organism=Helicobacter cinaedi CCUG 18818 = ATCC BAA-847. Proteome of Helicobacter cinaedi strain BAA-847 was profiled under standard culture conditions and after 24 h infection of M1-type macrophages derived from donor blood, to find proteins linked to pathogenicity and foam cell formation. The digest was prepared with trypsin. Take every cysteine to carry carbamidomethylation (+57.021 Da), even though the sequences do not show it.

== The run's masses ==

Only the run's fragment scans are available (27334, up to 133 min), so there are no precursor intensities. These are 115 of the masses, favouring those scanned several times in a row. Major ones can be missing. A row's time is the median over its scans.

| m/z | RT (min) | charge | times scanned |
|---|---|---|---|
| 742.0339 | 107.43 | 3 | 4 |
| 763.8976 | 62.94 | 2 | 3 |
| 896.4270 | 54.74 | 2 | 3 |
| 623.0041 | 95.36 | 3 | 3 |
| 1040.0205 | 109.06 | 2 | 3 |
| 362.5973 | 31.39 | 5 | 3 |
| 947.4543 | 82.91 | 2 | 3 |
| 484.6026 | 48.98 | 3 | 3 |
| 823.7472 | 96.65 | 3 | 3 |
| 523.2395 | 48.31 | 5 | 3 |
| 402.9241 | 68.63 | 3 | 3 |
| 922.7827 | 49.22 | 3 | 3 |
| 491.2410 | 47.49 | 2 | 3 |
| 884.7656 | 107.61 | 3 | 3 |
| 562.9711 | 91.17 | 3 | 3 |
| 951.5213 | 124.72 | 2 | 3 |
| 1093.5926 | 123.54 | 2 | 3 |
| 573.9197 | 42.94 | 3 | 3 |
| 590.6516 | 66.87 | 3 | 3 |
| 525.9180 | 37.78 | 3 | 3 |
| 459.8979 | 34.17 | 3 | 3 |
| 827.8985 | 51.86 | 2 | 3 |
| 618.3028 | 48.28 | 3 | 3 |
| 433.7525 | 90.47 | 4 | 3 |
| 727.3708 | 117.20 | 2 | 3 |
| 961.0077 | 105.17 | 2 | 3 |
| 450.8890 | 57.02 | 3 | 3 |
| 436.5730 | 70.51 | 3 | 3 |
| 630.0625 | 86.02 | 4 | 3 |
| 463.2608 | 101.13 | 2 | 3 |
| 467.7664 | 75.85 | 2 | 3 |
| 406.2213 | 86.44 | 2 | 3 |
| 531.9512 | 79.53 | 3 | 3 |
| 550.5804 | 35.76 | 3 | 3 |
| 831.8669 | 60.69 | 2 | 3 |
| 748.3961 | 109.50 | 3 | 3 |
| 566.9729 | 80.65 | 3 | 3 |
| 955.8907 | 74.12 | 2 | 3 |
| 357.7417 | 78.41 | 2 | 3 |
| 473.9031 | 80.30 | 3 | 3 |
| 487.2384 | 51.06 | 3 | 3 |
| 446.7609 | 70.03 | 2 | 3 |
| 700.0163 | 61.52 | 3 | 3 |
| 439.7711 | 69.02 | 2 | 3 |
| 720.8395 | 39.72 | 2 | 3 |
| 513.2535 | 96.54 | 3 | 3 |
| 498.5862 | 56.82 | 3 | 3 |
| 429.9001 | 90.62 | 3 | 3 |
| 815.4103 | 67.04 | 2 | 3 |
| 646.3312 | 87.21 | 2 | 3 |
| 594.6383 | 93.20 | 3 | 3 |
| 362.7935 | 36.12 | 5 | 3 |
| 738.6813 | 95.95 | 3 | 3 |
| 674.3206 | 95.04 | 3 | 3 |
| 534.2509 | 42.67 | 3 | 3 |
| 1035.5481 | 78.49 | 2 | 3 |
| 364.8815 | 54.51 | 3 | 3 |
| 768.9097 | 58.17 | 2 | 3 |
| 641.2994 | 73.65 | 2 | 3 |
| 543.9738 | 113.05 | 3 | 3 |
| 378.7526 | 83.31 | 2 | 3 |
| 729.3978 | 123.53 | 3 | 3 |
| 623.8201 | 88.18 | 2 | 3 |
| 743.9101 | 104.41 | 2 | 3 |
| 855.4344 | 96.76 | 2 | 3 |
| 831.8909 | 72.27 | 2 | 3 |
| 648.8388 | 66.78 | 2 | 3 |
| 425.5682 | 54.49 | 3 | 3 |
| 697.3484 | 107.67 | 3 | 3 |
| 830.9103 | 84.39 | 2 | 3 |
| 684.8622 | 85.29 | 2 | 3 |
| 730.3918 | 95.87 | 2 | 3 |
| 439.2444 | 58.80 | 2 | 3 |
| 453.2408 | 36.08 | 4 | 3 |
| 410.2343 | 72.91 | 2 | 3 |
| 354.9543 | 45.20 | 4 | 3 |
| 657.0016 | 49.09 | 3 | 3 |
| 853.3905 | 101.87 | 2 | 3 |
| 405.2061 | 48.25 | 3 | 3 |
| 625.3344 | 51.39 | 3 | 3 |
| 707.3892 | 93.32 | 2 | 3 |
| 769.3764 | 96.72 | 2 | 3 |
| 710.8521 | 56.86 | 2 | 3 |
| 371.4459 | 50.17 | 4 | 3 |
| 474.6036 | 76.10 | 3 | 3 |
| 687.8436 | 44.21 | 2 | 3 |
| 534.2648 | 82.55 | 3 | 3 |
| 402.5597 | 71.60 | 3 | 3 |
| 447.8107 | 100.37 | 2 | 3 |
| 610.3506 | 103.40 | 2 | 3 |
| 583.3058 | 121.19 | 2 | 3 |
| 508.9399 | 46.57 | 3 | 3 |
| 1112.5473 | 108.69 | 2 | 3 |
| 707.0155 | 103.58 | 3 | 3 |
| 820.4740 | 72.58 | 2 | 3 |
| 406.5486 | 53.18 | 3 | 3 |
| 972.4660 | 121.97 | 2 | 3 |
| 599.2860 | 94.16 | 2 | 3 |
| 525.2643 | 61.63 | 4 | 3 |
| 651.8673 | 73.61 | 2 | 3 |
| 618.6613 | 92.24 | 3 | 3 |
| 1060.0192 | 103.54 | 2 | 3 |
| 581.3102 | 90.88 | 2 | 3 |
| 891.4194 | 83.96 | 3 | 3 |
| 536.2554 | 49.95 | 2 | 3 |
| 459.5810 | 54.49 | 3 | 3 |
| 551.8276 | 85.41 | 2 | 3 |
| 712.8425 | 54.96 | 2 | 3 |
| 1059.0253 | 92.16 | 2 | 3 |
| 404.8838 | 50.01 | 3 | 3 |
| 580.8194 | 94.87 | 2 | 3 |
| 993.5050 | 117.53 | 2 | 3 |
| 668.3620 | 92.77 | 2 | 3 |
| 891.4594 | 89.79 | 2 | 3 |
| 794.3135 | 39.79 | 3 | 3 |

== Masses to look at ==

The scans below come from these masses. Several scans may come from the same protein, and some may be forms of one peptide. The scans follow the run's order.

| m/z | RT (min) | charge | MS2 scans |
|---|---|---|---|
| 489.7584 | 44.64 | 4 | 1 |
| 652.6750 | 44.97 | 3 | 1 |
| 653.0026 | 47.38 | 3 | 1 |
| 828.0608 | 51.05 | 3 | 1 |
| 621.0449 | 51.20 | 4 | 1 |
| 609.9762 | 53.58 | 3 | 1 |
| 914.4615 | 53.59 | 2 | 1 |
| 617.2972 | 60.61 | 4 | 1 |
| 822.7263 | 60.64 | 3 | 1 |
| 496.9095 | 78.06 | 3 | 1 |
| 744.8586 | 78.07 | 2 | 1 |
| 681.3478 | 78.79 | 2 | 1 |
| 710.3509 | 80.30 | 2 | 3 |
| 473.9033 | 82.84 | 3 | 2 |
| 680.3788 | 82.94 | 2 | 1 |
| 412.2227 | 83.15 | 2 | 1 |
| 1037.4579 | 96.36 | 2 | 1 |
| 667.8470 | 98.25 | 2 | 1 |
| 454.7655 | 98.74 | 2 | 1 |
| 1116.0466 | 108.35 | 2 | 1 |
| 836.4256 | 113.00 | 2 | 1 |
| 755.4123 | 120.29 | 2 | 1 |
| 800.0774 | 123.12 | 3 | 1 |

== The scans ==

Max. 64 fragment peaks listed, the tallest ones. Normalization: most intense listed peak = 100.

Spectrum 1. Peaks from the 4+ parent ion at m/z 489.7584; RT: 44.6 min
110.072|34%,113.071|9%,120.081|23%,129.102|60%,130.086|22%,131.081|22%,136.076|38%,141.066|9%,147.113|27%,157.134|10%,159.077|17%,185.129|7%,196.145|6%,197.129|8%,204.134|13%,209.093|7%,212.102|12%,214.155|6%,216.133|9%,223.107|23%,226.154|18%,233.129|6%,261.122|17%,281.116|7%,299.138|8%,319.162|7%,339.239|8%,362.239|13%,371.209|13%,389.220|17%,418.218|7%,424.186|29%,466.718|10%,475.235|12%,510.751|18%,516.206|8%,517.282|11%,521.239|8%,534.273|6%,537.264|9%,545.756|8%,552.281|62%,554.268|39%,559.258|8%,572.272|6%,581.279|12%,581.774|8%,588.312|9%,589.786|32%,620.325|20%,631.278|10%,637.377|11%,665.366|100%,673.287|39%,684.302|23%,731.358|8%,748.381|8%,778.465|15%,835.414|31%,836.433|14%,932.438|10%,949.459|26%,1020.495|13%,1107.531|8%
Best hit: KPYYIIASANSQEESKK
ID confidence: 0.99
From: Potassium channel protein (HCBAA847_2112, A0AAI8QI08)
Marked peaks: 147.113 is y1+, 362.239 is y3+, 620.325 is y5+, 748.381 is y6+, 835.414 is y7+, 949.459 is y8+, 475.235 is y8++, 1020.495 is y9+, 510.751 is y9++, 1107.531 is y10+, 554.268 is y10++, 589.786 is y11++, 226.154 is b2+, 389.220 is b3+, 552.281 is b4+, 665.366 is b5+, 129.102 is y1-H2O+, 130.086 is y1-NH3+, 731.358 is y6-NH3+, 932.438 is y8-NH3+, 466.718 is y8-NH3++, 545.756 is y10-NH3++, 581.279 is y11-NH3++, 371.209 is b3-H2O+, 534.273 is b4-H2O+, 131.081 is int. AS-CO, 141.066 is int. AS-H2O, 157.134 is int. IA-CO, 159.077 is int. AS, 185.129 is int. IA, 216.133 is int. SK, 233.129 is int. PY-CO, 261.122 is int. PY, 424.186 is int. PYY, 136.076 is immonium Y

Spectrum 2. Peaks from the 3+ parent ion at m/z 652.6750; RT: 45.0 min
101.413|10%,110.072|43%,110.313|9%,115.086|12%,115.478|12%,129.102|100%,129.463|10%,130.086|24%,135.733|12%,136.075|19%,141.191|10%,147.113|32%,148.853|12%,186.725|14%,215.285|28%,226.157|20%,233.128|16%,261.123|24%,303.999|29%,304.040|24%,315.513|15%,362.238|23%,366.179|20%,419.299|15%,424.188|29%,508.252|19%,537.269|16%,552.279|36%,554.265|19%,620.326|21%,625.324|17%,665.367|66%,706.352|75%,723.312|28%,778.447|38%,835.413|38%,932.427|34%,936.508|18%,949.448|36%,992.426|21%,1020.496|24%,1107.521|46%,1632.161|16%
Same neutral mass as scan 1, in a different charge state and at about the same time. Recurring here: scan 1's y1+, y3+, y5+, y7+, y8+, y9+, y10+ and y10++.
Best hit: KPYYIIASANSQEESKK
ID confidence: 0.99
From: Potassium channel protein (HCBAA847_2112, A0AAI8QI08)
Marked peaks: 147.113 is y1+, 362.238 is y3+, 620.326 is y5+, 835.413 is y7+, 949.448 is y8+, 1020.496 is y9+, 1107.521 is y10+, 554.265 is y10++, 226.157 is b2+, 552.279 is b4+, 665.367 is b5+, 778.447 is b6+, 936.508 is b8+, 129.102 is y1-H2O+, 130.086 is y1-NH3+, 366.179 is y6-NH3++, 932.427 is y8-NH3+, 233.128 is int. PY-CO, 261.123 is int. PY, 424.188 is int. PYY, 537.269 is int. PYYI, 136.075 is immonium Y

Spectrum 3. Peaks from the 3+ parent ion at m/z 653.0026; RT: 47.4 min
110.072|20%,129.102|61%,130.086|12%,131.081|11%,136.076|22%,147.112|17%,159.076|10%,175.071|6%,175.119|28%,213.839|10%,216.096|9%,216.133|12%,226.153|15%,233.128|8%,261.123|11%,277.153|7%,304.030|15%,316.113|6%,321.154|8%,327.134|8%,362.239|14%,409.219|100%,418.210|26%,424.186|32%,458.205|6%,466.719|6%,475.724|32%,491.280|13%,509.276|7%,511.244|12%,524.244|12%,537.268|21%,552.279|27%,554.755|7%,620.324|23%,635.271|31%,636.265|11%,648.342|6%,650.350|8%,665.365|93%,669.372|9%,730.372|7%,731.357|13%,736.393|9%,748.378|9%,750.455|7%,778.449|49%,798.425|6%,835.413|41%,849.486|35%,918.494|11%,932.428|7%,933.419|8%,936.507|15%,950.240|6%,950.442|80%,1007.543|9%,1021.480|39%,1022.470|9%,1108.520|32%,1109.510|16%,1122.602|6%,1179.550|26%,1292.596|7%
Against scan 1, this peptide measures about 0.98 Da heavier. The peaks in common include scan 1's b2+, b4+, b5+, y1+, y3+, y5+, y6+ and y7+. Shifted by that mass, divided by the ion's charge: scan 1's y8+ to 950.442, y8++ to 475.724, y9+ to 1021.480, y9++ to 511.244, y10+ to 1108.520.
Best hit: KPYYIIASAN(deam)SQEESKK
ID confidence: 0.99
From: Potassium channel protein (HCBAA847_2112, A0AAI8QI08)
Marked peaks: 147.112 is y1+, 362.239 is y3+, 491.280 is y4+, 620.324 is y5+, 748.378 is y6+, 835.413 is y7+, 418.210 is y7++, 950.442 is y8+, 475.724 is y8++, 1021.480 is y9+, 511.244 is y9++, 1108.520 is y10+, 554.755 is y10++, 1179.550 is y11+, 226.153 is b2+, 552.279 is b4+, 665.365 is b5+, 778.449 is b6+, 849.486 is b7+, 936.507 is b8+, 1007.543 is b9+, 129.102 is y1-H2O+, 130.086 is y1-NH3+, 730.372 is y6-H2O+, 731.357 is y6-NH3+, 932.428 is y8-H2O+, 933.419 is y8-NH3+, 466.719 is y8-H2O++, 648.342 is b5-NH3+, 918.494 is b8-H2O+, 750.455 is a6+, 131.081 is int. AS-CO, 159.076 is int. AS, 216.096 is int. SQ, 216.133 is int. SK, 233.128 is int. PY-CO, 261.123 is int. PY, 277.153 is int. YI, 327.134 is int. YY, 424.186 is int. PYY, 537.268 is int. PYYI, 650.350 is int. PYYII, 136.076 is immonium Y

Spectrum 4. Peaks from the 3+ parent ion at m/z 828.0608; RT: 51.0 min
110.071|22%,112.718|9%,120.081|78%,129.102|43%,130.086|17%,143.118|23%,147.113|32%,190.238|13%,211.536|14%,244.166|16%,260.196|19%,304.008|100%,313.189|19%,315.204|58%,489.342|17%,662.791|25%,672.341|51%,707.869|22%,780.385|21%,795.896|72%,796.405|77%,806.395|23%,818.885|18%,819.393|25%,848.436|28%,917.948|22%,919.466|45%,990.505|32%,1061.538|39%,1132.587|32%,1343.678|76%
Best hit: GLFSNEAGM(ox)GSAPNAAAAAHTSHPAK at M+1
ID confidence: 0.90
From: Amino acid carrier protein (dagA, A0AAI8QH75)
Marked peaks: 147.113 is y1+, 315.204 is y3+, 848.436 is y8+, 919.466 is y9+, 990.505 is y10+, 1061.538 is y11+, 1132.587 is y12+, 1343.678 is y14+, 672.341 is y14++, 707.869 is y15++, 129.102 is y1-H2O+, 130.086 is y1-NH3+, 143.118 is a2+, 806.395 is prec-CH4SO+++, 110.071 is immonium H, 120.081 is immonium F

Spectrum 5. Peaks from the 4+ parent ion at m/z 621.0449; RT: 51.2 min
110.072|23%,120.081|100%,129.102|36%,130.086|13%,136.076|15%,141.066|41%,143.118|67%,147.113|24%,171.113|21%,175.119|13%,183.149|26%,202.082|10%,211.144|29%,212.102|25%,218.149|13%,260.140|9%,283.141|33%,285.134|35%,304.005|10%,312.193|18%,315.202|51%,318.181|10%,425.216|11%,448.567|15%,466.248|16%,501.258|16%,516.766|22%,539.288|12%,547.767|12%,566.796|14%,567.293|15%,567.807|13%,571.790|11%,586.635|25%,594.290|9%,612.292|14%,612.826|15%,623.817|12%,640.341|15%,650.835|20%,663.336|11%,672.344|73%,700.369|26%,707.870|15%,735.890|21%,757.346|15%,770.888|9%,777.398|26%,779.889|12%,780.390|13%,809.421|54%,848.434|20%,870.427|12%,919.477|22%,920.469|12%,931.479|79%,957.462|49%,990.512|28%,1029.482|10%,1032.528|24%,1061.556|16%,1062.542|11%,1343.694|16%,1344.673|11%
Best hit: GLFSNEAGM(ox)GSAPNAAAAAHTSHPAK
ID confidence: 0.99
From: Amino acid carrier protein (dagA, A0AAI8QH75)
Marked peaks: 147.113 is y1+, 218.149 is y2+, 315.202 is y3+, 539.288 is y5+, 640.341 is y6+, 777.398 is y7+, 848.434 is y8+, 919.477 is y9+, 990.512 is y10+, 1061.556 is y11+, 566.796 is y12++, 623.817 is y13++, 1343.694 is y14+, 672.344 is y14++, 448.567 is y14+++, 707.870 is y15++, 501.258 is y16+++, 779.889 is y17++, 171.113 is b2+, 318.181 is b3+, 129.102 is y1-H2O+, 130.086 is y1-NH3+, 663.336 is y14-H2O++, 770.888 is y17-H2O++, 143.118 is a2+, 202.082 is int. SN, 212.102 is int. PN, 283.141 is int. APN, 425.216 is int. PNAAA, 110.072 is immonium H, 120.081 is immonium F, 567.293 is y12++ isotope, 780.390 is y17++ isotope

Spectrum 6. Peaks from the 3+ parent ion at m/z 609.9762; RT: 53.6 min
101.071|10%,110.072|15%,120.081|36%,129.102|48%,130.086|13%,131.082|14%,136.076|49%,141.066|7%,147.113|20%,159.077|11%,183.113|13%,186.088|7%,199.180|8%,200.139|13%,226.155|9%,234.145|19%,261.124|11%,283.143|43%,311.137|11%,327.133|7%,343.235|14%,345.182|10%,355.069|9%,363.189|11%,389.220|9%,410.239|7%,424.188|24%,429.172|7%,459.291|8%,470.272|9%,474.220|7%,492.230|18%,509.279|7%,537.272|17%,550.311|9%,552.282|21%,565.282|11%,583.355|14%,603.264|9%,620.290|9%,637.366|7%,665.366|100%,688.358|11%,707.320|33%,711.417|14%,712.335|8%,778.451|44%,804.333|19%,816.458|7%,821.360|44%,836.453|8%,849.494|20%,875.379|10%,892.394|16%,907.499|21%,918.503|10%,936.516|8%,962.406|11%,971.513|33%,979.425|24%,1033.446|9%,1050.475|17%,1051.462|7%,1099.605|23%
Relative to scan 2, the neutral mass is about 128.10 Da lighter. Recurring here: that scan's b2+, b4+, b5+, b6+, b8+ and y1+. Shifted by that mass: scan 2's y3+ to 234.145 (y2+ here), y5+ to 492.230 (y4+ here), y7+ to 707.320 (y6+ here), y8+ to 821.360 (y7+ here), y9+ to 892.394 (y8+ here).
Best hit: KPYYIIASANSQEESK
ID confidence: 0.99
From: Potassium channel protein (HCBAA847_2112, A0AAI8QI08)
Marked peaks: 147.113 is y1+, 234.145 is y2+, 363.189 is y3+, 492.230 is y4+, 620.290 is y5+, 707.320 is y6+, 821.360 is y7+, 892.394 is y8+, 979.425 is y9+, 1050.475 is y10+, 226.155 is b2+, 389.220 is b3+, 552.282 is b4+, 665.366 is b5+, 778.451 is b6+, 849.494 is b7+, 936.516 is b8+, 129.102 is y1-H2O+, 130.086 is y1-NH3+, 345.182 is y3-H2O+, 474.220 is y4-H2O+, 603.264 is y5-NH3+, 804.333 is y7-NH3+, 875.379 is y8-NH3+, 962.406 is y9-NH3+, 1033.446 is y10-NH3+, 918.503 is b8-H2O+, 131.082 is int. AS-CO, 141.066 is int. AS-H2O, 159.077 is int. AS, 186.088 is int. AN, 261.124 is int. PY, 327.133 is int. YY, 424.188 is int. PYY, 537.272 is int. PYYI, 101.071 is immonium Q, 136.076 is immonium Y
Looks chimeric with: KQVGGIQM(ox)PSVNDAQIK (3+), giving 459.291 is y4+, 470.272 is b5+, 583.355 is b6+, 688.358 is y6+, 711.417 is b7+, 971.513 is y9+

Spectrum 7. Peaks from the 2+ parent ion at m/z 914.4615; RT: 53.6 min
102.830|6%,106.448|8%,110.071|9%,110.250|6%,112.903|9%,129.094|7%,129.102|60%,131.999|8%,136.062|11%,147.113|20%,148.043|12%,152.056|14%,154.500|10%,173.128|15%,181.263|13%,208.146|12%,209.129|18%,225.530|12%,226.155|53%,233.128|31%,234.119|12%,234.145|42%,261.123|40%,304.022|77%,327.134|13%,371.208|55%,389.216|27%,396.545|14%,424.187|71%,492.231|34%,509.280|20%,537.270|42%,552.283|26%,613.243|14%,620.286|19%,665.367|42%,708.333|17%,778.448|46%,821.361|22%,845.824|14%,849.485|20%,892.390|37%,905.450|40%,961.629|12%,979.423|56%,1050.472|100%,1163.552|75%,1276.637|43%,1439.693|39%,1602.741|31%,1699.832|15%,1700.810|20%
The same neutral mass as scan 6, in a different charge state and at about the same time. Shared peaks include that scan's y1+, y2+, y4+, y5+, y7+, y8+, y9+ and y10+.
Best hit: KPYYIIASANSQEESK
ID confidence: 0.99
From: Potassium channel protein (HCBAA847_2112, A0AAI8QI08)
Marked peaks: 147.113 is y1+, 234.145 is y2+, 492.231 is y4+, 620.286 is y5+, 821.361 is y7+, 892.390 is y8+, 979.423 is y9+, 1050.472 is y10+, 1163.552 is y11+, 1276.637 is y12+, 1439.693 is y13+, 1602.741 is y14+, 1699.832 is y15+, 226.155 is b2+, 389.216 is b3+, 552.283 is b4+, 665.367 is b5+, 778.448 is b6+, 849.485 is b7+, 129.102 is y1-H2O+, 208.146 is b2-H2O+, 209.129 is b2-NH3+, 371.208 is b3-H2O+, 905.450 is prec-H2O++, 233.128 is int. PY-CO, 261.123 is int. PY, 327.134 is int. YY, 424.187 is int. PYY, 537.270 is int. PYYI

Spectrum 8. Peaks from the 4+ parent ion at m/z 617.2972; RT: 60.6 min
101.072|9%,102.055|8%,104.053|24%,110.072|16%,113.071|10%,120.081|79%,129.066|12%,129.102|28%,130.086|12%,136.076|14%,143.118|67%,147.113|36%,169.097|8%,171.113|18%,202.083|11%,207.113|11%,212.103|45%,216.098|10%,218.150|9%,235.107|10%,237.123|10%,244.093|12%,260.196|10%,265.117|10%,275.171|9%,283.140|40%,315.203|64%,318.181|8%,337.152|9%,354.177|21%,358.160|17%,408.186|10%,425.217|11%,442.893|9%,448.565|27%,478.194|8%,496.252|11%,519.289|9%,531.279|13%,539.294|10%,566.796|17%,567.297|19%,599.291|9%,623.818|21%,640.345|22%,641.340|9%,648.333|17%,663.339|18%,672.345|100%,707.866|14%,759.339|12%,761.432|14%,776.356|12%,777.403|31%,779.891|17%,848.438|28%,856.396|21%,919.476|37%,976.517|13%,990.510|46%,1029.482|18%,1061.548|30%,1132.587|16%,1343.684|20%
Best hit: GLFSNEAGMGSAPNAAAAAHTSHPAK at M+1
ID confidence: 0.99
From: Amino acid carrier protein (dagA, A0AAI8QH75)
Marked peaks: 147.113 is y1+, 218.150 is y2+, 315.203 is y3+, 539.294 is y5+, 640.345 is y6+, 777.403 is y7+, 848.438 is y8+, 919.476 is y9+, 990.510 is y10+, 1061.548 is y11+, 531.279 is y11++, 1132.587 is y12+, 566.796 is y12++, 623.818 is y13++, 1343.684 is y14+, 672.345 is y14++, 448.565 is y14+++, 707.866 is y15++, 779.891 is y17++, 171.113 is b2+, 318.181 is b3+, 776.356 is b8+, 129.102 is y1-H2O+, 130.086 is y1-NH3+, 663.339 is y14-H2O++, 143.118 is a2+, 101.072 is int. AG-CO, 129.066 is int. AG, 169.097 is int. AP, 202.083 is int. SN, 207.113 is int. FS-CO, 212.103 is int. PN, 216.098 is int. GSA, 235.107 is int. FS, 244.093 is int. NE, 283.140 is int. APN, 354.177 is int. APNA, 425.217 is int. PNAAA, 478.194 is int. FSNE, 496.252 is int. PNAAAA, 102.055 is immonium E, 104.053 is immonium M, 110.072 is immonium H, 120.081 is immonium F, 567.297 is y12++ isotope

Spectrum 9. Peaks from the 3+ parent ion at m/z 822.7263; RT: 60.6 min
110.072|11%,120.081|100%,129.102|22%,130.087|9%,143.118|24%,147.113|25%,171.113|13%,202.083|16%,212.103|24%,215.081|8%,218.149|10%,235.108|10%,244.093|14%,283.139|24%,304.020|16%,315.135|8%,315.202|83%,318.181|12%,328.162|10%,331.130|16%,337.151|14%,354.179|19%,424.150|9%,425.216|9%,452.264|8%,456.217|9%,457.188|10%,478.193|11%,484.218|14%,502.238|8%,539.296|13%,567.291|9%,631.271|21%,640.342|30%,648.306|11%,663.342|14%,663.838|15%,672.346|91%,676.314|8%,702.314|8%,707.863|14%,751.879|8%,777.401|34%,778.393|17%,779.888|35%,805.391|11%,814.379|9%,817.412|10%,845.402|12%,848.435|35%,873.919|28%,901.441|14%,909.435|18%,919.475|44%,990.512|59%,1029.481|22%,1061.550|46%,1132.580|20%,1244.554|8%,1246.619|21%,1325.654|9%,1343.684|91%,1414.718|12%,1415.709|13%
Best hit: GLFSNEAGMGSAPNAAAAAHTSHPAK at M+1
ID confidence: 0.99
From: Amino acid carrier protein (dagA, A0AAI8QH75)
Marked peaks: 147.113 is y1+, 218.149 is y2+, 315.202 is y3+, 452.264 is y4+, 539.296 is y5+, 640.342 is y6+, 777.401 is y7+, 848.435 is y8+, 919.475 is y9+, 990.512 is y10+, 1061.550 is y11+, 1132.580 is y12+, 1246.619 is y13+, 1343.684 is y14+, 672.346 is y14++, 1414.718 is y15+, 707.863 is y15++, 779.888 is y17++, 845.402 is y18++, 873.919 is y19++, 909.435 is y20++, 171.113 is b2+, 318.181 is b3+, 648.306 is b6+, 129.102 is y1-H2O+, 130.087 is y1-NH3+, 1325.654 is y14-H2O+, 663.342 is y14-H2O++, 663.838 is y14-NH3++, 631.271 is b6-NH3+, 702.314 is b7-NH3+, 143.118 is a2+, 202.083 is int. SN, 212.103 is int. PN, 235.108 is int. FS, 244.093 is int. NE, 283.139 is int. APN, 328.162 is int. NAAA, 354.179 is int. APNA, 425.216 is int. PNAAA, 478.193 is int. FSNE, 110.072 is immonium H, 120.081 is immonium F

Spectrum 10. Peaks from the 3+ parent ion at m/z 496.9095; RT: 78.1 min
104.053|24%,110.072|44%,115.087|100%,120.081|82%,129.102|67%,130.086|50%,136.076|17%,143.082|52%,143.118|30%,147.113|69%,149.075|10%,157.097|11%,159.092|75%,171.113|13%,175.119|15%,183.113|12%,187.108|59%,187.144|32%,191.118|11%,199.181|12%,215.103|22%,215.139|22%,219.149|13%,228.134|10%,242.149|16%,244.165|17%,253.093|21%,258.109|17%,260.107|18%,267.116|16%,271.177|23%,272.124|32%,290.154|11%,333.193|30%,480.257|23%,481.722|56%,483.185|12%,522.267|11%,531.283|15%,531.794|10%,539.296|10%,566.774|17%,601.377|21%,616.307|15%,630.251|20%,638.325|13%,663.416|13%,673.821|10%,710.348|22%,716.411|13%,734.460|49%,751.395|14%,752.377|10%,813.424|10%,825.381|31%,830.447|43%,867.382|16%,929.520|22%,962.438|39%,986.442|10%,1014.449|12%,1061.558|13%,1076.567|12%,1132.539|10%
Best hit: AADVGIHDTEFWK
ID confidence: 0.99
From: Amino acid carrier protein (dagA, A0AAI8QH75)
Marked peaks: 147.113 is y1+, 333.193 is y2+, 480.257 is y3+, 710.348 is y5+, 825.381 is y6+, 962.438 is y7+, 481.722 is y7++, 1132.539 is y9+, 566.774 is y9++, 616.307 is y10++, 673.821 is y11++, 143.082 is b2+, 258.109 is b3+, 129.102 is y1-H2O+, 130.086 is y1-NH3+, 115.087 is a2+, 143.118 is int. GI-CO, 157.097 is int. VG, 171.113 is int. GI, 187.108 is int. DV-CO, 215.103 is int. DV, 253.093 is int. HD, 272.124 is int. DVG, 483.185 is int. HDTE, 110.072 is immonium H, 120.081 is immonium F, 159.092 is immonium W

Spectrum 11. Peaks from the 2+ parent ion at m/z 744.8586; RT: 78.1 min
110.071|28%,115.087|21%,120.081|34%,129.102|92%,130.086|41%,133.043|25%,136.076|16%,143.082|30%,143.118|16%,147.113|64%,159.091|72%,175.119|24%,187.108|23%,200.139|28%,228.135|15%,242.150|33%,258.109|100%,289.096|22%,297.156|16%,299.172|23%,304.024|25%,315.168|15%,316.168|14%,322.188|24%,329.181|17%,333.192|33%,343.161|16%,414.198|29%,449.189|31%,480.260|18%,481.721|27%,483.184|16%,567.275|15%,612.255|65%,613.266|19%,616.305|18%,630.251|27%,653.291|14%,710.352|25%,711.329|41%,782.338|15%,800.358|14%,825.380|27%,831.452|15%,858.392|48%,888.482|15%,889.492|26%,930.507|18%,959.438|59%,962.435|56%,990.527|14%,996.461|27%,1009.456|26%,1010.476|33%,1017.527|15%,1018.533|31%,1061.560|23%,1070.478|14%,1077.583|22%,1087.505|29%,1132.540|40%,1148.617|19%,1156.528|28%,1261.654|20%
Same neutral mass as scan 10, in a different charge state and at about the same time. Shared peaks include scan 10's y2+, y3+, y5+, y6+, y7+, y7++, y9+ and y10++.
Best hit: AADVGIHDTEFWK
ID confidence: 0.99
From: Amino acid carrier protein (dagA, A0AAI8QH75)
Marked peaks: 147.113 is y1+, 333.192 is y2+, 480.260 is y3+, 710.352 is y5+, 825.380 is y6+, 962.435 is y7+, 481.721 is y7++, 1132.540 is y9+, 616.305 is y10++, 143.082 is b2+, 258.109 is b3+, 414.198 is b5+, 1009.456 is b10+, 1156.528 is b11+, 129.102 is y1-H2O+, 130.086 is y1-NH3+, 316.168 is y2-NH3+, 115.087 is a2+, 343.161 is int. ADVG, 483.184 is int. HDTE, 110.071 is immonium H, 120.081 is immonium F, 159.091 is immonium W

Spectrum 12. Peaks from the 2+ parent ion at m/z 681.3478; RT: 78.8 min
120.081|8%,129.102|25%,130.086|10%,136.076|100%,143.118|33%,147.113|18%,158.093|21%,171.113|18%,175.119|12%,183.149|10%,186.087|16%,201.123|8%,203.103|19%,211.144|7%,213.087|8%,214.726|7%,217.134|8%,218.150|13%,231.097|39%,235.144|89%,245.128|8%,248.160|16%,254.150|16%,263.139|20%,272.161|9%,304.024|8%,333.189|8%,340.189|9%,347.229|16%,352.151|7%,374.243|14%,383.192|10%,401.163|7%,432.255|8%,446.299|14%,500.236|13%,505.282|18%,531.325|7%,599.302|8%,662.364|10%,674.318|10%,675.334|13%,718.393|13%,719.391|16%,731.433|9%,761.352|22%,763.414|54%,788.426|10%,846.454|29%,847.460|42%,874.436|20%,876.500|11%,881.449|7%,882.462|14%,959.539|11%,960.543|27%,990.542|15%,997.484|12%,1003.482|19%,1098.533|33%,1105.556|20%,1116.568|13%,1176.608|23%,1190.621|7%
Best hit: NAADNITMVVSAR
ID confidence: 0.99
From: Potassium channel protein (HCBAA847_2112, A0AAI8QI08)
Marked peaks: 175.119 is y1+, 333.189 is y3+, 432.255 is y4+, 531.325 is y5+, 662.364 is y6+, 763.414 is y7+, 876.500 is y8+, 990.542 is y9+, 1105.556 is y10+, 1176.608 is y11+, 186.087 is b2+, 1098.533 is b11-H2O+, 158.093 is a2+

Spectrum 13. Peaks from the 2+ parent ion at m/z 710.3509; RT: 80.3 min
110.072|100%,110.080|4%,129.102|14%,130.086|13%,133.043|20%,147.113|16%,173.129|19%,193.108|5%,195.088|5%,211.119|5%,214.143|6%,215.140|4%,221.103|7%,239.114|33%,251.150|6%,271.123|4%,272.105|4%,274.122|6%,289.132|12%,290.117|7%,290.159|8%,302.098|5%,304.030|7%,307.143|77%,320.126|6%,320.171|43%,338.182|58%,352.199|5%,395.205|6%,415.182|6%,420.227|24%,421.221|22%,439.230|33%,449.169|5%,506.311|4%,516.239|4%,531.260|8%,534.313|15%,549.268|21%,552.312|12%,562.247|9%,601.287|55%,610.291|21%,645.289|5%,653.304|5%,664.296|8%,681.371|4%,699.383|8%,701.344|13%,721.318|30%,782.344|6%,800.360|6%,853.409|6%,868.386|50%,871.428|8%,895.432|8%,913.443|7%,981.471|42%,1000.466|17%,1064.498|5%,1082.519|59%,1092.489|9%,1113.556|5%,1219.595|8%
Best hit: SLHTLFGDELCK
ID confidence: 0.99
From: Albumin (ALB, P02769, Bos taurus), a common contaminant
Marked peaks: 147.113 is y1+, 307.143 is y2+, 420.227 is y3+, 549.268 is y4+, 664.296 is y5+, 721.318 is y6+, 868.386 is y7+, 981.471 is y8+, 1082.519 is y9+, 610.291 is y10++, 338.182 is b3+, 439.230 is b4+, 552.312 is b5+, 699.383 is b6+, 871.428 is b8+, 1000.466 is b9+, 1113.556 is b10+, 129.102 is y1-H2O+, 130.086 is y1-NH3+, 289.132 is y2-H2O+, 290.117 is y2-NH3+, 531.260 is y4-H2O+, 1064.498 is y9-H2O+, 601.287 is y10-H2O++, 320.171 is b3-H2O+, 421.221 is b4-H2O+, 681.371 is b6-H2O+, 173.129 is a2+, 701.344 is prec-H2O++, 211.119 is int. HT-CO, 215.140 is int. TL, 221.103 is int. HT-H2O, 239.114 is int. HT, 251.150 is int. LH, 274.122 is int. LC, 302.098 is int. GDE, 320.126 is int. FGD, 352.199 is int. LHT, 415.182 is int. GDEL, 449.169 is int. FGDE, 110.072 is immonium H, 133.043 is immonium C(cam)

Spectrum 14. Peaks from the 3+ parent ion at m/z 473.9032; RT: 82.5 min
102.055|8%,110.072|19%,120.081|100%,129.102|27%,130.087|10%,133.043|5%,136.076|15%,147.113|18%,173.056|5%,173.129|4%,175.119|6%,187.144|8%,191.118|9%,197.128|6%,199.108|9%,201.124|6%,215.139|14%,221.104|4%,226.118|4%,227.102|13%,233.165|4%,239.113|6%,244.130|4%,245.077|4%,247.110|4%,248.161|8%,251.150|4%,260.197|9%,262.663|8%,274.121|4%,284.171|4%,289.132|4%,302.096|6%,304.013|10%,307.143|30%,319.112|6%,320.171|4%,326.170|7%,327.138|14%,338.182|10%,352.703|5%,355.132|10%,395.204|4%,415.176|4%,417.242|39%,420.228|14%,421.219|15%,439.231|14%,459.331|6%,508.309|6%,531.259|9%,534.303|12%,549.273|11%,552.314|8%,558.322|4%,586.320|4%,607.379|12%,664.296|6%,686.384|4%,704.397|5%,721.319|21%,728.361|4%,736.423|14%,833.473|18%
Same neutral mass as scan 13, in a different charge state, but 2 min later. Recurring here: that scan's b4+, b5+, y1+, y2+, y3+, y4+, y5+ and y6+.
Best hit: SLHTLFGDELCK
ID confidence: 0.99
From: Albumin (ALB, P02769, Bos taurus), a common contaminant
Marked peaks: 147.113 is y1+, 307.143 is y2+, 420.228 is y3+, 549.273 is y4+, 664.296 is y5+, 721.319 is y6+, 201.124 is b2+, 338.182 is b3+, 439.231 is b4+, 552.314 is b5+, 129.102 is y1-H2O+, 130.087 is y1-NH3+, 289.132 is y2-H2O+, 531.259 is y4-H2O+, 320.171 is b3-H2O+, 421.219 is b4-H2O+, 534.303 is b5-H2O+, 173.129 is a2+, 173.056 is int. GD, 187.144 is int. TL-CO, 197.128 is int. TL-H2O, 215.139 is int. TL, 221.104 is int. HT-H2O, 239.113 is int. HT, 245.077 is int. DE, 251.150 is int. LH, 274.121 is int. LC, 302.096 is int. GDE, 102.055 is immonium E, 110.072 is immonium H, 120.081 is immonium F, 133.043 is immonium C(cam)

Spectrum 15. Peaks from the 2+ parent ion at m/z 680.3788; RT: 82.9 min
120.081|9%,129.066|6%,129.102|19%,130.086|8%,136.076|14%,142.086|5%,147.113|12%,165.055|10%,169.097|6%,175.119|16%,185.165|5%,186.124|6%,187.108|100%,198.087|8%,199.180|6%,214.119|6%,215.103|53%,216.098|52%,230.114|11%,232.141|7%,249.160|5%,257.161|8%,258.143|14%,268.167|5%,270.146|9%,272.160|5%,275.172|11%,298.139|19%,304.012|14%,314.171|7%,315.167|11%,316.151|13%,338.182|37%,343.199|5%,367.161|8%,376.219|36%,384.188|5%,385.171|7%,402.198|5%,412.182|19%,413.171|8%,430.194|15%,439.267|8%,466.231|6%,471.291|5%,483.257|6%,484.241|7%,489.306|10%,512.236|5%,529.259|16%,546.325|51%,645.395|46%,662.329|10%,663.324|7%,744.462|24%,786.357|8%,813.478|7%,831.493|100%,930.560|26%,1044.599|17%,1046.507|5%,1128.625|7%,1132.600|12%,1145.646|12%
Best hit: DVTNVSVVGLTQK
ID confidence: 0.99
From: Potassium channel protein (HCBAA847_2112, A0AAI8QI08)
Marked peaks: 147.113 is y1+, 275.172 is y2+, 376.219 is y3+, 489.306 is y4+, 546.325 is y5+, 645.395 is y6+, 744.462 is y7+, 831.493 is y8+, 930.560 is y9+, 1044.599 is y10+, 1145.646 is y11+, 215.103 is b2+, 316.151 is b3+, 430.194 is b4+, 529.259 is b5+, 129.102 is y1-H2O+, 130.086 is y1-NH3+, 257.161 is y2-H2O+, 258.143 is y2-NH3+, 471.291 is y4-H2O+, 813.478 is y8-H2O+, 1128.625 is y11-NH3+, 298.139 is b3-H2O+, 412.182 is b4-H2O+, 413.171 is b4-NH3+, 512.236 is b5-NH3+, 187.108 is a2+, 402.198 is a4+, 186.124 is int. NV-CO, 198.087 is int. TN-H2O, 214.119 is int. NV, 216.098 is int. TN, 230.114 is int. TQ, 272.160 is int. GLT, 315.167 is int. VTN, 343.199 is int. LTQ

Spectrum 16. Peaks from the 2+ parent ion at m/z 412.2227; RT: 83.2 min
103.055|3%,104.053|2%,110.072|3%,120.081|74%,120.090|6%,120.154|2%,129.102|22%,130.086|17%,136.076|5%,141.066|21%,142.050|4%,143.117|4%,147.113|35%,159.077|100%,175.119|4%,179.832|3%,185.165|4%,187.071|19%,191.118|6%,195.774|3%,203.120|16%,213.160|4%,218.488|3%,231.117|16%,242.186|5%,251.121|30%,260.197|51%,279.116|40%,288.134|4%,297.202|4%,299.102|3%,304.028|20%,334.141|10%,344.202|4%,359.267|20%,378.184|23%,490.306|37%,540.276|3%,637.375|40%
Best hit: DAFMVLK
ID confidence: 0.99
From: Amino acid carrier protein (dagA, A0AAI8QH75)
Marked peaks: 147.113 is y1+, 260.197 is y2+, 359.267 is y3+, 490.306 is y4+, 637.375 is y5+, 187.071 is b2+, 334.141 is b3+, 129.102 is y1-H2O+, 130.086 is y1-NH3+, 242.186 is y2-H2O+, 159.077 is a2+, 185.165 is int. VL-CO, 203.120 is int. MV-CO, 213.160 is int. VL, 231.117 is int. MV, 251.121 is int. FM-CO, 279.116 is int. FM, 344.202 is int. MVL, 378.184 is int. FMV, 104.053 is immonium M, 120.081 is immonium F

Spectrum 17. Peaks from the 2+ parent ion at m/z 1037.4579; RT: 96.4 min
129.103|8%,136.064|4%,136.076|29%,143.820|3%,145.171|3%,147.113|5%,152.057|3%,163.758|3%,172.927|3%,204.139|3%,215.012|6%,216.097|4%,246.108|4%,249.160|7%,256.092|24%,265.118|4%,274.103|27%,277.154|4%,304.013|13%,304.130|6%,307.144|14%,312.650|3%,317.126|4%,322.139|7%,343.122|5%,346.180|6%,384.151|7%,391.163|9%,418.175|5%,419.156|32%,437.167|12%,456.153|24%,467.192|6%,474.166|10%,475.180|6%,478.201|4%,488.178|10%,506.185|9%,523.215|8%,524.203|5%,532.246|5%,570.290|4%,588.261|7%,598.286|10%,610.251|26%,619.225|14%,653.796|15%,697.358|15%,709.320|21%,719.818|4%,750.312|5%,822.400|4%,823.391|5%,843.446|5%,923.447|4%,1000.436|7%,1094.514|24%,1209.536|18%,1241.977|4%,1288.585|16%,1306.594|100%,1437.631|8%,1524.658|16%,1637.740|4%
Best hit: DGTYISMPN(deam)GNTIVSSECK
ID confidence: 0.98
From: Potassium channel protein (HCBAA847_2112, A0AAI8QI08)
Marked peaks: 147.113 is y1+, 307.144 is y2+, 523.215 is y4+, 610.251 is y5+, 709.320 is y6+, 822.400 is y7+, 923.447 is y8+, 1094.514 is y10+, 1209.536 is y11+, 1306.594 is y12+, 653.796 is y12++, 1437.631 is y13+, 1524.658 is y14+, 1637.740 is y15+, 274.103 is b3+, 437.167 is b4+, 129.103 is y1-H2O+, 418.175 is y3-H2O+, 506.185 is y4-NH3+, 1288.585 is y12-H2O+, 256.092 is b3-H2O+, 419.156 is b4-H2O+, 532.246 is b5-H2O+, 750.312 is b7-H2O+, 246.108 is a3+, 216.097 is int. NT, 249.160 is int. YI-CO, 265.118 is int. TY, 277.154 is int. YI, 304.130 is int. GTY-H2O, 322.139 is int. GTY, 384.151 is int. PN(deam)GN, 598.286 is int. PN(deam)GNTI, 136.076 is immonium Y

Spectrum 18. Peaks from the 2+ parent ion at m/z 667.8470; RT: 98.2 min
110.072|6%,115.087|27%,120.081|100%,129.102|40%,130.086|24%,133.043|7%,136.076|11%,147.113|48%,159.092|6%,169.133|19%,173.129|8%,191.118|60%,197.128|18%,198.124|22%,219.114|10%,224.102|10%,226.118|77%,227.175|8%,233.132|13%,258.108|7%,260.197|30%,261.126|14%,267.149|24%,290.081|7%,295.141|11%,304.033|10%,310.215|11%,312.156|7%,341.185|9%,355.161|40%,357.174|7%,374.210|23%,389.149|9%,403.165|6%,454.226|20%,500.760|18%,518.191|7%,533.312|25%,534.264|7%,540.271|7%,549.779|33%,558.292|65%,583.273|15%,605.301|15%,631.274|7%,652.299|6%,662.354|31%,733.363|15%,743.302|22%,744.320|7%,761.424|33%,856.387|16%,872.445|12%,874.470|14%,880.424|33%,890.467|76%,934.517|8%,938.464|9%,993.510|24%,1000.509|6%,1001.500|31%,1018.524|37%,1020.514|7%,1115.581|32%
Best hit: unknown

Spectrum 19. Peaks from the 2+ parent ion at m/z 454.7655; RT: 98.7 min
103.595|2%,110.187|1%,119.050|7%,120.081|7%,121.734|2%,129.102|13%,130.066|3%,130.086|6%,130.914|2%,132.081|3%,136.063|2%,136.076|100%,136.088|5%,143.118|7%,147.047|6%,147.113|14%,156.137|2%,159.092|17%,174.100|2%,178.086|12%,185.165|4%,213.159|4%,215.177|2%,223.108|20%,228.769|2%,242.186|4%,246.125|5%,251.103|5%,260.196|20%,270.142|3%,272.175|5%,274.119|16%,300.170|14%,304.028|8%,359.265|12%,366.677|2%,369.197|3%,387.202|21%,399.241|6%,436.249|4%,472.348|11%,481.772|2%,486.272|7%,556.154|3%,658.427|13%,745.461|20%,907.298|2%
Best hit: YSWLVLK
ID confidence: 0.99
From: Potassium channel protein (HCBAA847_2112, A0AAI8QI08)
Marked peaks: 147.113 is y1+, 260.196 is y2+, 359.265 is y3+, 472.348 is y4+, 658.427 is y5+, 745.461 is y6+, 251.103 is b2+, 129.102 is y1-H2O+, 130.086 is y1-NH3+, 242.186 is y2-H2O+, 223.108 is a2+, 185.165 is int. LV-CO, 213.159 is int. LV, 246.125 is int. SW-CO, 272.175 is int. WL-CO, 274.119 is int. SW, 300.170 is int. WL, 387.202 is int. SWL, 399.241 is int. WLV, 486.272 is int. SWLV, 136.076 is immonium Y, 159.092 is immonium W

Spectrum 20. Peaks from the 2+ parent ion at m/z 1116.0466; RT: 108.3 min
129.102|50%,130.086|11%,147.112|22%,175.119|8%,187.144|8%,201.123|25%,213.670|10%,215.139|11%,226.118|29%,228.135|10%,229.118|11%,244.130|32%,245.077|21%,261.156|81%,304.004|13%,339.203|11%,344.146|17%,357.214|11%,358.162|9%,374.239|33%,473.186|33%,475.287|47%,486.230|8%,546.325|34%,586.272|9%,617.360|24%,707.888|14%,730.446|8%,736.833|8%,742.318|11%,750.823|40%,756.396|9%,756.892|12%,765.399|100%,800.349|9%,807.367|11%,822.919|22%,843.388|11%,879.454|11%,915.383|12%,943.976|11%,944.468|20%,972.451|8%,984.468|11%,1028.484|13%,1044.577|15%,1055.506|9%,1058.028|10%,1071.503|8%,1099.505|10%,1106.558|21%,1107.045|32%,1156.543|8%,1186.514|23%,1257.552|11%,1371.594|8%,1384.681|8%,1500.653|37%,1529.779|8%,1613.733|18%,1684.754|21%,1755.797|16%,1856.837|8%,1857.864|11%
Best hit: no reliable match

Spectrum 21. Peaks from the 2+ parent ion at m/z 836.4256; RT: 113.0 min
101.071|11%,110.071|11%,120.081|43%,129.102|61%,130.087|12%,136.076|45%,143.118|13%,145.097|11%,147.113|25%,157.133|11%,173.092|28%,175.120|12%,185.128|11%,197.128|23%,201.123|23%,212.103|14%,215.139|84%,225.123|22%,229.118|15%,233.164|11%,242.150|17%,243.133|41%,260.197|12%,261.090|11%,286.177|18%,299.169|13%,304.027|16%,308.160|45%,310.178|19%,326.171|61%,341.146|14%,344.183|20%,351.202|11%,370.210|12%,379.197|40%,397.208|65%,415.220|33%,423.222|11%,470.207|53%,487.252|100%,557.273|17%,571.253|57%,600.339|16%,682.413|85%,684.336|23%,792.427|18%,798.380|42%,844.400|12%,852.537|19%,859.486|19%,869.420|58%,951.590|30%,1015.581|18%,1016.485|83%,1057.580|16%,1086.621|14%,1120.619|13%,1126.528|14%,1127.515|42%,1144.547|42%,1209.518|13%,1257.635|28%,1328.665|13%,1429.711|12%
Best hit: EITALQFANLTCYK
ID confidence: 0.99
From: Uncharacterized protein (HCBAA847_0513, A0AAI8ML81)
Marked peaks: 147.113 is y1+, 310.178 is y2+, 470.207 is y3+, 571.253 is y4+, 684.336 is y5+, 798.380 is y6+, 869.420 is y7+, 1016.485 is y8+, 1144.547 is y9+, 1257.635 is y10+, 1328.665 is y11+, 1429.711 is y12+, 243.133 is b2+, 344.183 is b3+, 415.220 is b4+, 129.102 is y1-H2O+, 130.087 is y1-NH3+, 1126.528 is y9-H2O+, 1127.515 is y9-NH3+, 225.123 is b2-H2O+, 326.171 is b3-H2O+, 397.208 is b4-H2O+, 215.139 is a2+, 145.097 is int. TA-CO, 157.133 is int. AL-CO, 173.092 is int. TA, 185.128 is int. AL, 242.150 is int. LQ, 286.177 is int. ITA, 299.169 is int. ANL, 101.071 is immonium Q, 120.081 is immonium F, 136.076 is immonium Y

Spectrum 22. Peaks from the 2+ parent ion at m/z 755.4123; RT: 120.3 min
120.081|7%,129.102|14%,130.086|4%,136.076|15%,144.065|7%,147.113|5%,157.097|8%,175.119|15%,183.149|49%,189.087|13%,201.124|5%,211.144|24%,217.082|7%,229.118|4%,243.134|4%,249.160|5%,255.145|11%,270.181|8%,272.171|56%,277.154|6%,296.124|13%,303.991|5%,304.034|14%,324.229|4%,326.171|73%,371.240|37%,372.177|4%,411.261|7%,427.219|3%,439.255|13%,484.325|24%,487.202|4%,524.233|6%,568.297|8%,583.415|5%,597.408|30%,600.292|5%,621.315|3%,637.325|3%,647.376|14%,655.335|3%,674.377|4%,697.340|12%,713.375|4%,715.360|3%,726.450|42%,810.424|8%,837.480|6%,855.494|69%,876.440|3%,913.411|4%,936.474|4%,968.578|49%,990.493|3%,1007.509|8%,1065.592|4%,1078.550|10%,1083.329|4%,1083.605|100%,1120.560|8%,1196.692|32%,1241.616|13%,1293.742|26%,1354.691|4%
Best hit: DTPLDLEEIIVPR
ID confidence: 0.99
From: Potassium channel protein (HCBAA847_2112, A0AAI8QI08)
Marked peaks: 175.119 is y1+, 272.171 is y2+, 371.240 is y3+, 484.325 is y4+, 597.408 is y5+, 726.450 is y6+, 855.494 is y7+, 968.578 is y8+, 1083.605 is y9+, 1196.692 is y10+, 1293.742 is y11+, 647.376 is y11++, 217.082 is b2+, 427.219 is b4+, 655.335 is b6+, 913.411 is b8+, 255.145 is y2-NH3+, 837.480 is y7-H2O+, 1065.592 is y9-H2O+, 296.124 is b3-H2O+, 524.233 is b5-H2O+, 637.325 is b6-H2O+, 189.087 is a2+, 183.149 is int. PL-CO, 201.124 is int. LD-CO, 211.144 is int. PL, 229.118 is int. LD, 243.134 is int. LE, 326.171 is int. PLD, 372.177 is int. LEE, 439.255 is int. PLDL, 487.202 is int. DLEE, 568.297 is int. PLDLE, 697.340 is int. PLDLEE

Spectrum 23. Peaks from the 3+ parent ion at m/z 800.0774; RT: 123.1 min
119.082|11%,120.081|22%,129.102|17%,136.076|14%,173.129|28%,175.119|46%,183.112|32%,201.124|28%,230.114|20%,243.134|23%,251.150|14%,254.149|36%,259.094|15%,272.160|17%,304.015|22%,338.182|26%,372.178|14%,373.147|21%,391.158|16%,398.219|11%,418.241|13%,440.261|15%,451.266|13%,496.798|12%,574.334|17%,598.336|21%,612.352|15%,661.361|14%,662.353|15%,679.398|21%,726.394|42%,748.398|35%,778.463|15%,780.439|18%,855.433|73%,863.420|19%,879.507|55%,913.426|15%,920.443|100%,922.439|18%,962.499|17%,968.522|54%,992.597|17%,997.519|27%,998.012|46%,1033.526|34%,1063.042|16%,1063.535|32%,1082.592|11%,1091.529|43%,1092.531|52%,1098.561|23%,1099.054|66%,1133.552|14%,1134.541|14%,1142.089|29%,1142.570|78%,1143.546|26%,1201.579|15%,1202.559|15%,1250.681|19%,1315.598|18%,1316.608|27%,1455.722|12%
Best hit: ISAMAVRPDMENLLEQFLYR at M+2
ID confidence: 0.80
Close rivals: ISAMAVRPDMEN(deam)LLEQFLYR at M+1, probability 0.20
The extra dalton could be deamidation or an isotope peak.
From: Potassium channel protein (HCBAA847_2112, A0AAI8QI08)
Marked peaks, taking the likeliest candidate: 175.119 is y1+, 338.182 is y2+, 451.266 is y3+, 598.336 is y4+, 726.394 is y5+, 855.433 is y6+, 968.522 is y7+, 1455.722 is y11+, 997.519 is y16++, 1063.042 is y17++, 1098.561 is y18++, 1142.089 is y19++, 201.124 is b2+, 272.160 is b3+, 1201.579 is b11+, 1315.598 is b12+, 1133.552 is y19-NH3++, 183.112 is b2-H2O+, 254.149 is b3-H2O+, 173.129 is a2+, 120.081 is immonium F, 136.076 is immonium Y, 998.012 is y16++ isotope, 1063.535 is y17++ isotope, 1099.054 is y18++ isotope, 1316.608 is b12+ isotope

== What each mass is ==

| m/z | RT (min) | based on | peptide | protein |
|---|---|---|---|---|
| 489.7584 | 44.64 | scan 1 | KPYYIIASANSQEESKK | Potassium channel protein (A0AAI8QI08) |
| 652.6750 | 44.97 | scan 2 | KPYYIIASANSQEESKK | Potassium channel protein (A0AAI8QI08) |
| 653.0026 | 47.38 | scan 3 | KPYYIIASAN(deam)SQEESKK | Potassium channel protein (A0AAI8QI08) |
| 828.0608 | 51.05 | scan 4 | GLFSNEAGM(ox)GSAPNAAAAAHTSHPAK at M+1 | dagA |
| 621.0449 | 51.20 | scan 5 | GLFSNEAGM(ox)GSAPNAAAAAHTSHPAK | dagA |
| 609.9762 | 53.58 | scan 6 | KPYYIIASANSQEESK | Potassium channel protein (A0AAI8QI08) |
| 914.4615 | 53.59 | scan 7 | KPYYIIASANSQEESK | Potassium channel protein (A0AAI8QI08) |
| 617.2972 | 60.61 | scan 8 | GLFSNEAGMGSAPNAAAAAHTSHPAK at M+1 | dagA |
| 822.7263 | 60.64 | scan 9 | GLFSNEAGMGSAPNAAAAAHTSHPAK at M+1 | dagA |
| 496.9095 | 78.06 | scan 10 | AADVGIHDTEFWK | dagA |
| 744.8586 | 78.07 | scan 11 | AADVGIHDTEFWK | dagA |
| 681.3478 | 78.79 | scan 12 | NAADNITMVVSAR | Potassium channel protein (A0AAI8QI08) |
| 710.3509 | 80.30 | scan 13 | SLHTLFGDELCK | ALB of Bos taurus, a contaminant |
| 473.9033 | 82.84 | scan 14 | SLHTLFGDELCK | ALB of Bos taurus, a contaminant |
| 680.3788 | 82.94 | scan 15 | DVTNVSVVGLTQK | Potassium channel protein (A0AAI8QI08) |
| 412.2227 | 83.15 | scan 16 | DAFMVLK | dagA |
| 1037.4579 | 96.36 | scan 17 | DGTYISMPN(deam)GNTIVSSECK | Potassium channel protein (A0AAI8QI08) |
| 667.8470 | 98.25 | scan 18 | unassigned | - |
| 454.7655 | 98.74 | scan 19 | YSWLVLK | Potassium channel protein (A0AAI8QI08) |
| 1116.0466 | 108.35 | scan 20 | unassigned | - |
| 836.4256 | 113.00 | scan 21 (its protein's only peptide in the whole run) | EITALQFANLTCYK | Uncharacterized protein (A0AAI8ML81) (rests on one peptide) |
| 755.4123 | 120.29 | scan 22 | DTPLDLEEIIVPR | Potassium channel protein (A0AAI8QI08) |
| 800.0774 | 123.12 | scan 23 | ISAMAVRPDMENLLEQFLYR at M+2 (uncertain) | Potassium channel protein (A0AAI8QI08) |

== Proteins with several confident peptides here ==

- Scans 1, 2, 3, 6, 7, 12, 15, 17, 19, 22 and 23: 8 peptides of Potassium channel protein (HCBAA847_2112, A0AAI8QI08). These scans cover residues 209-221, 230-246, 266-285, 287-306 and 315-346 of its 375 residues.
- Scans 4, 5, 8, 9, 10, 11 and 16: 3 peptides of Amino acid carrier protein (dagA, A0AAI8QH75). These scans cover residues 49-55, 275-300 and 459-471 of its 471 residues.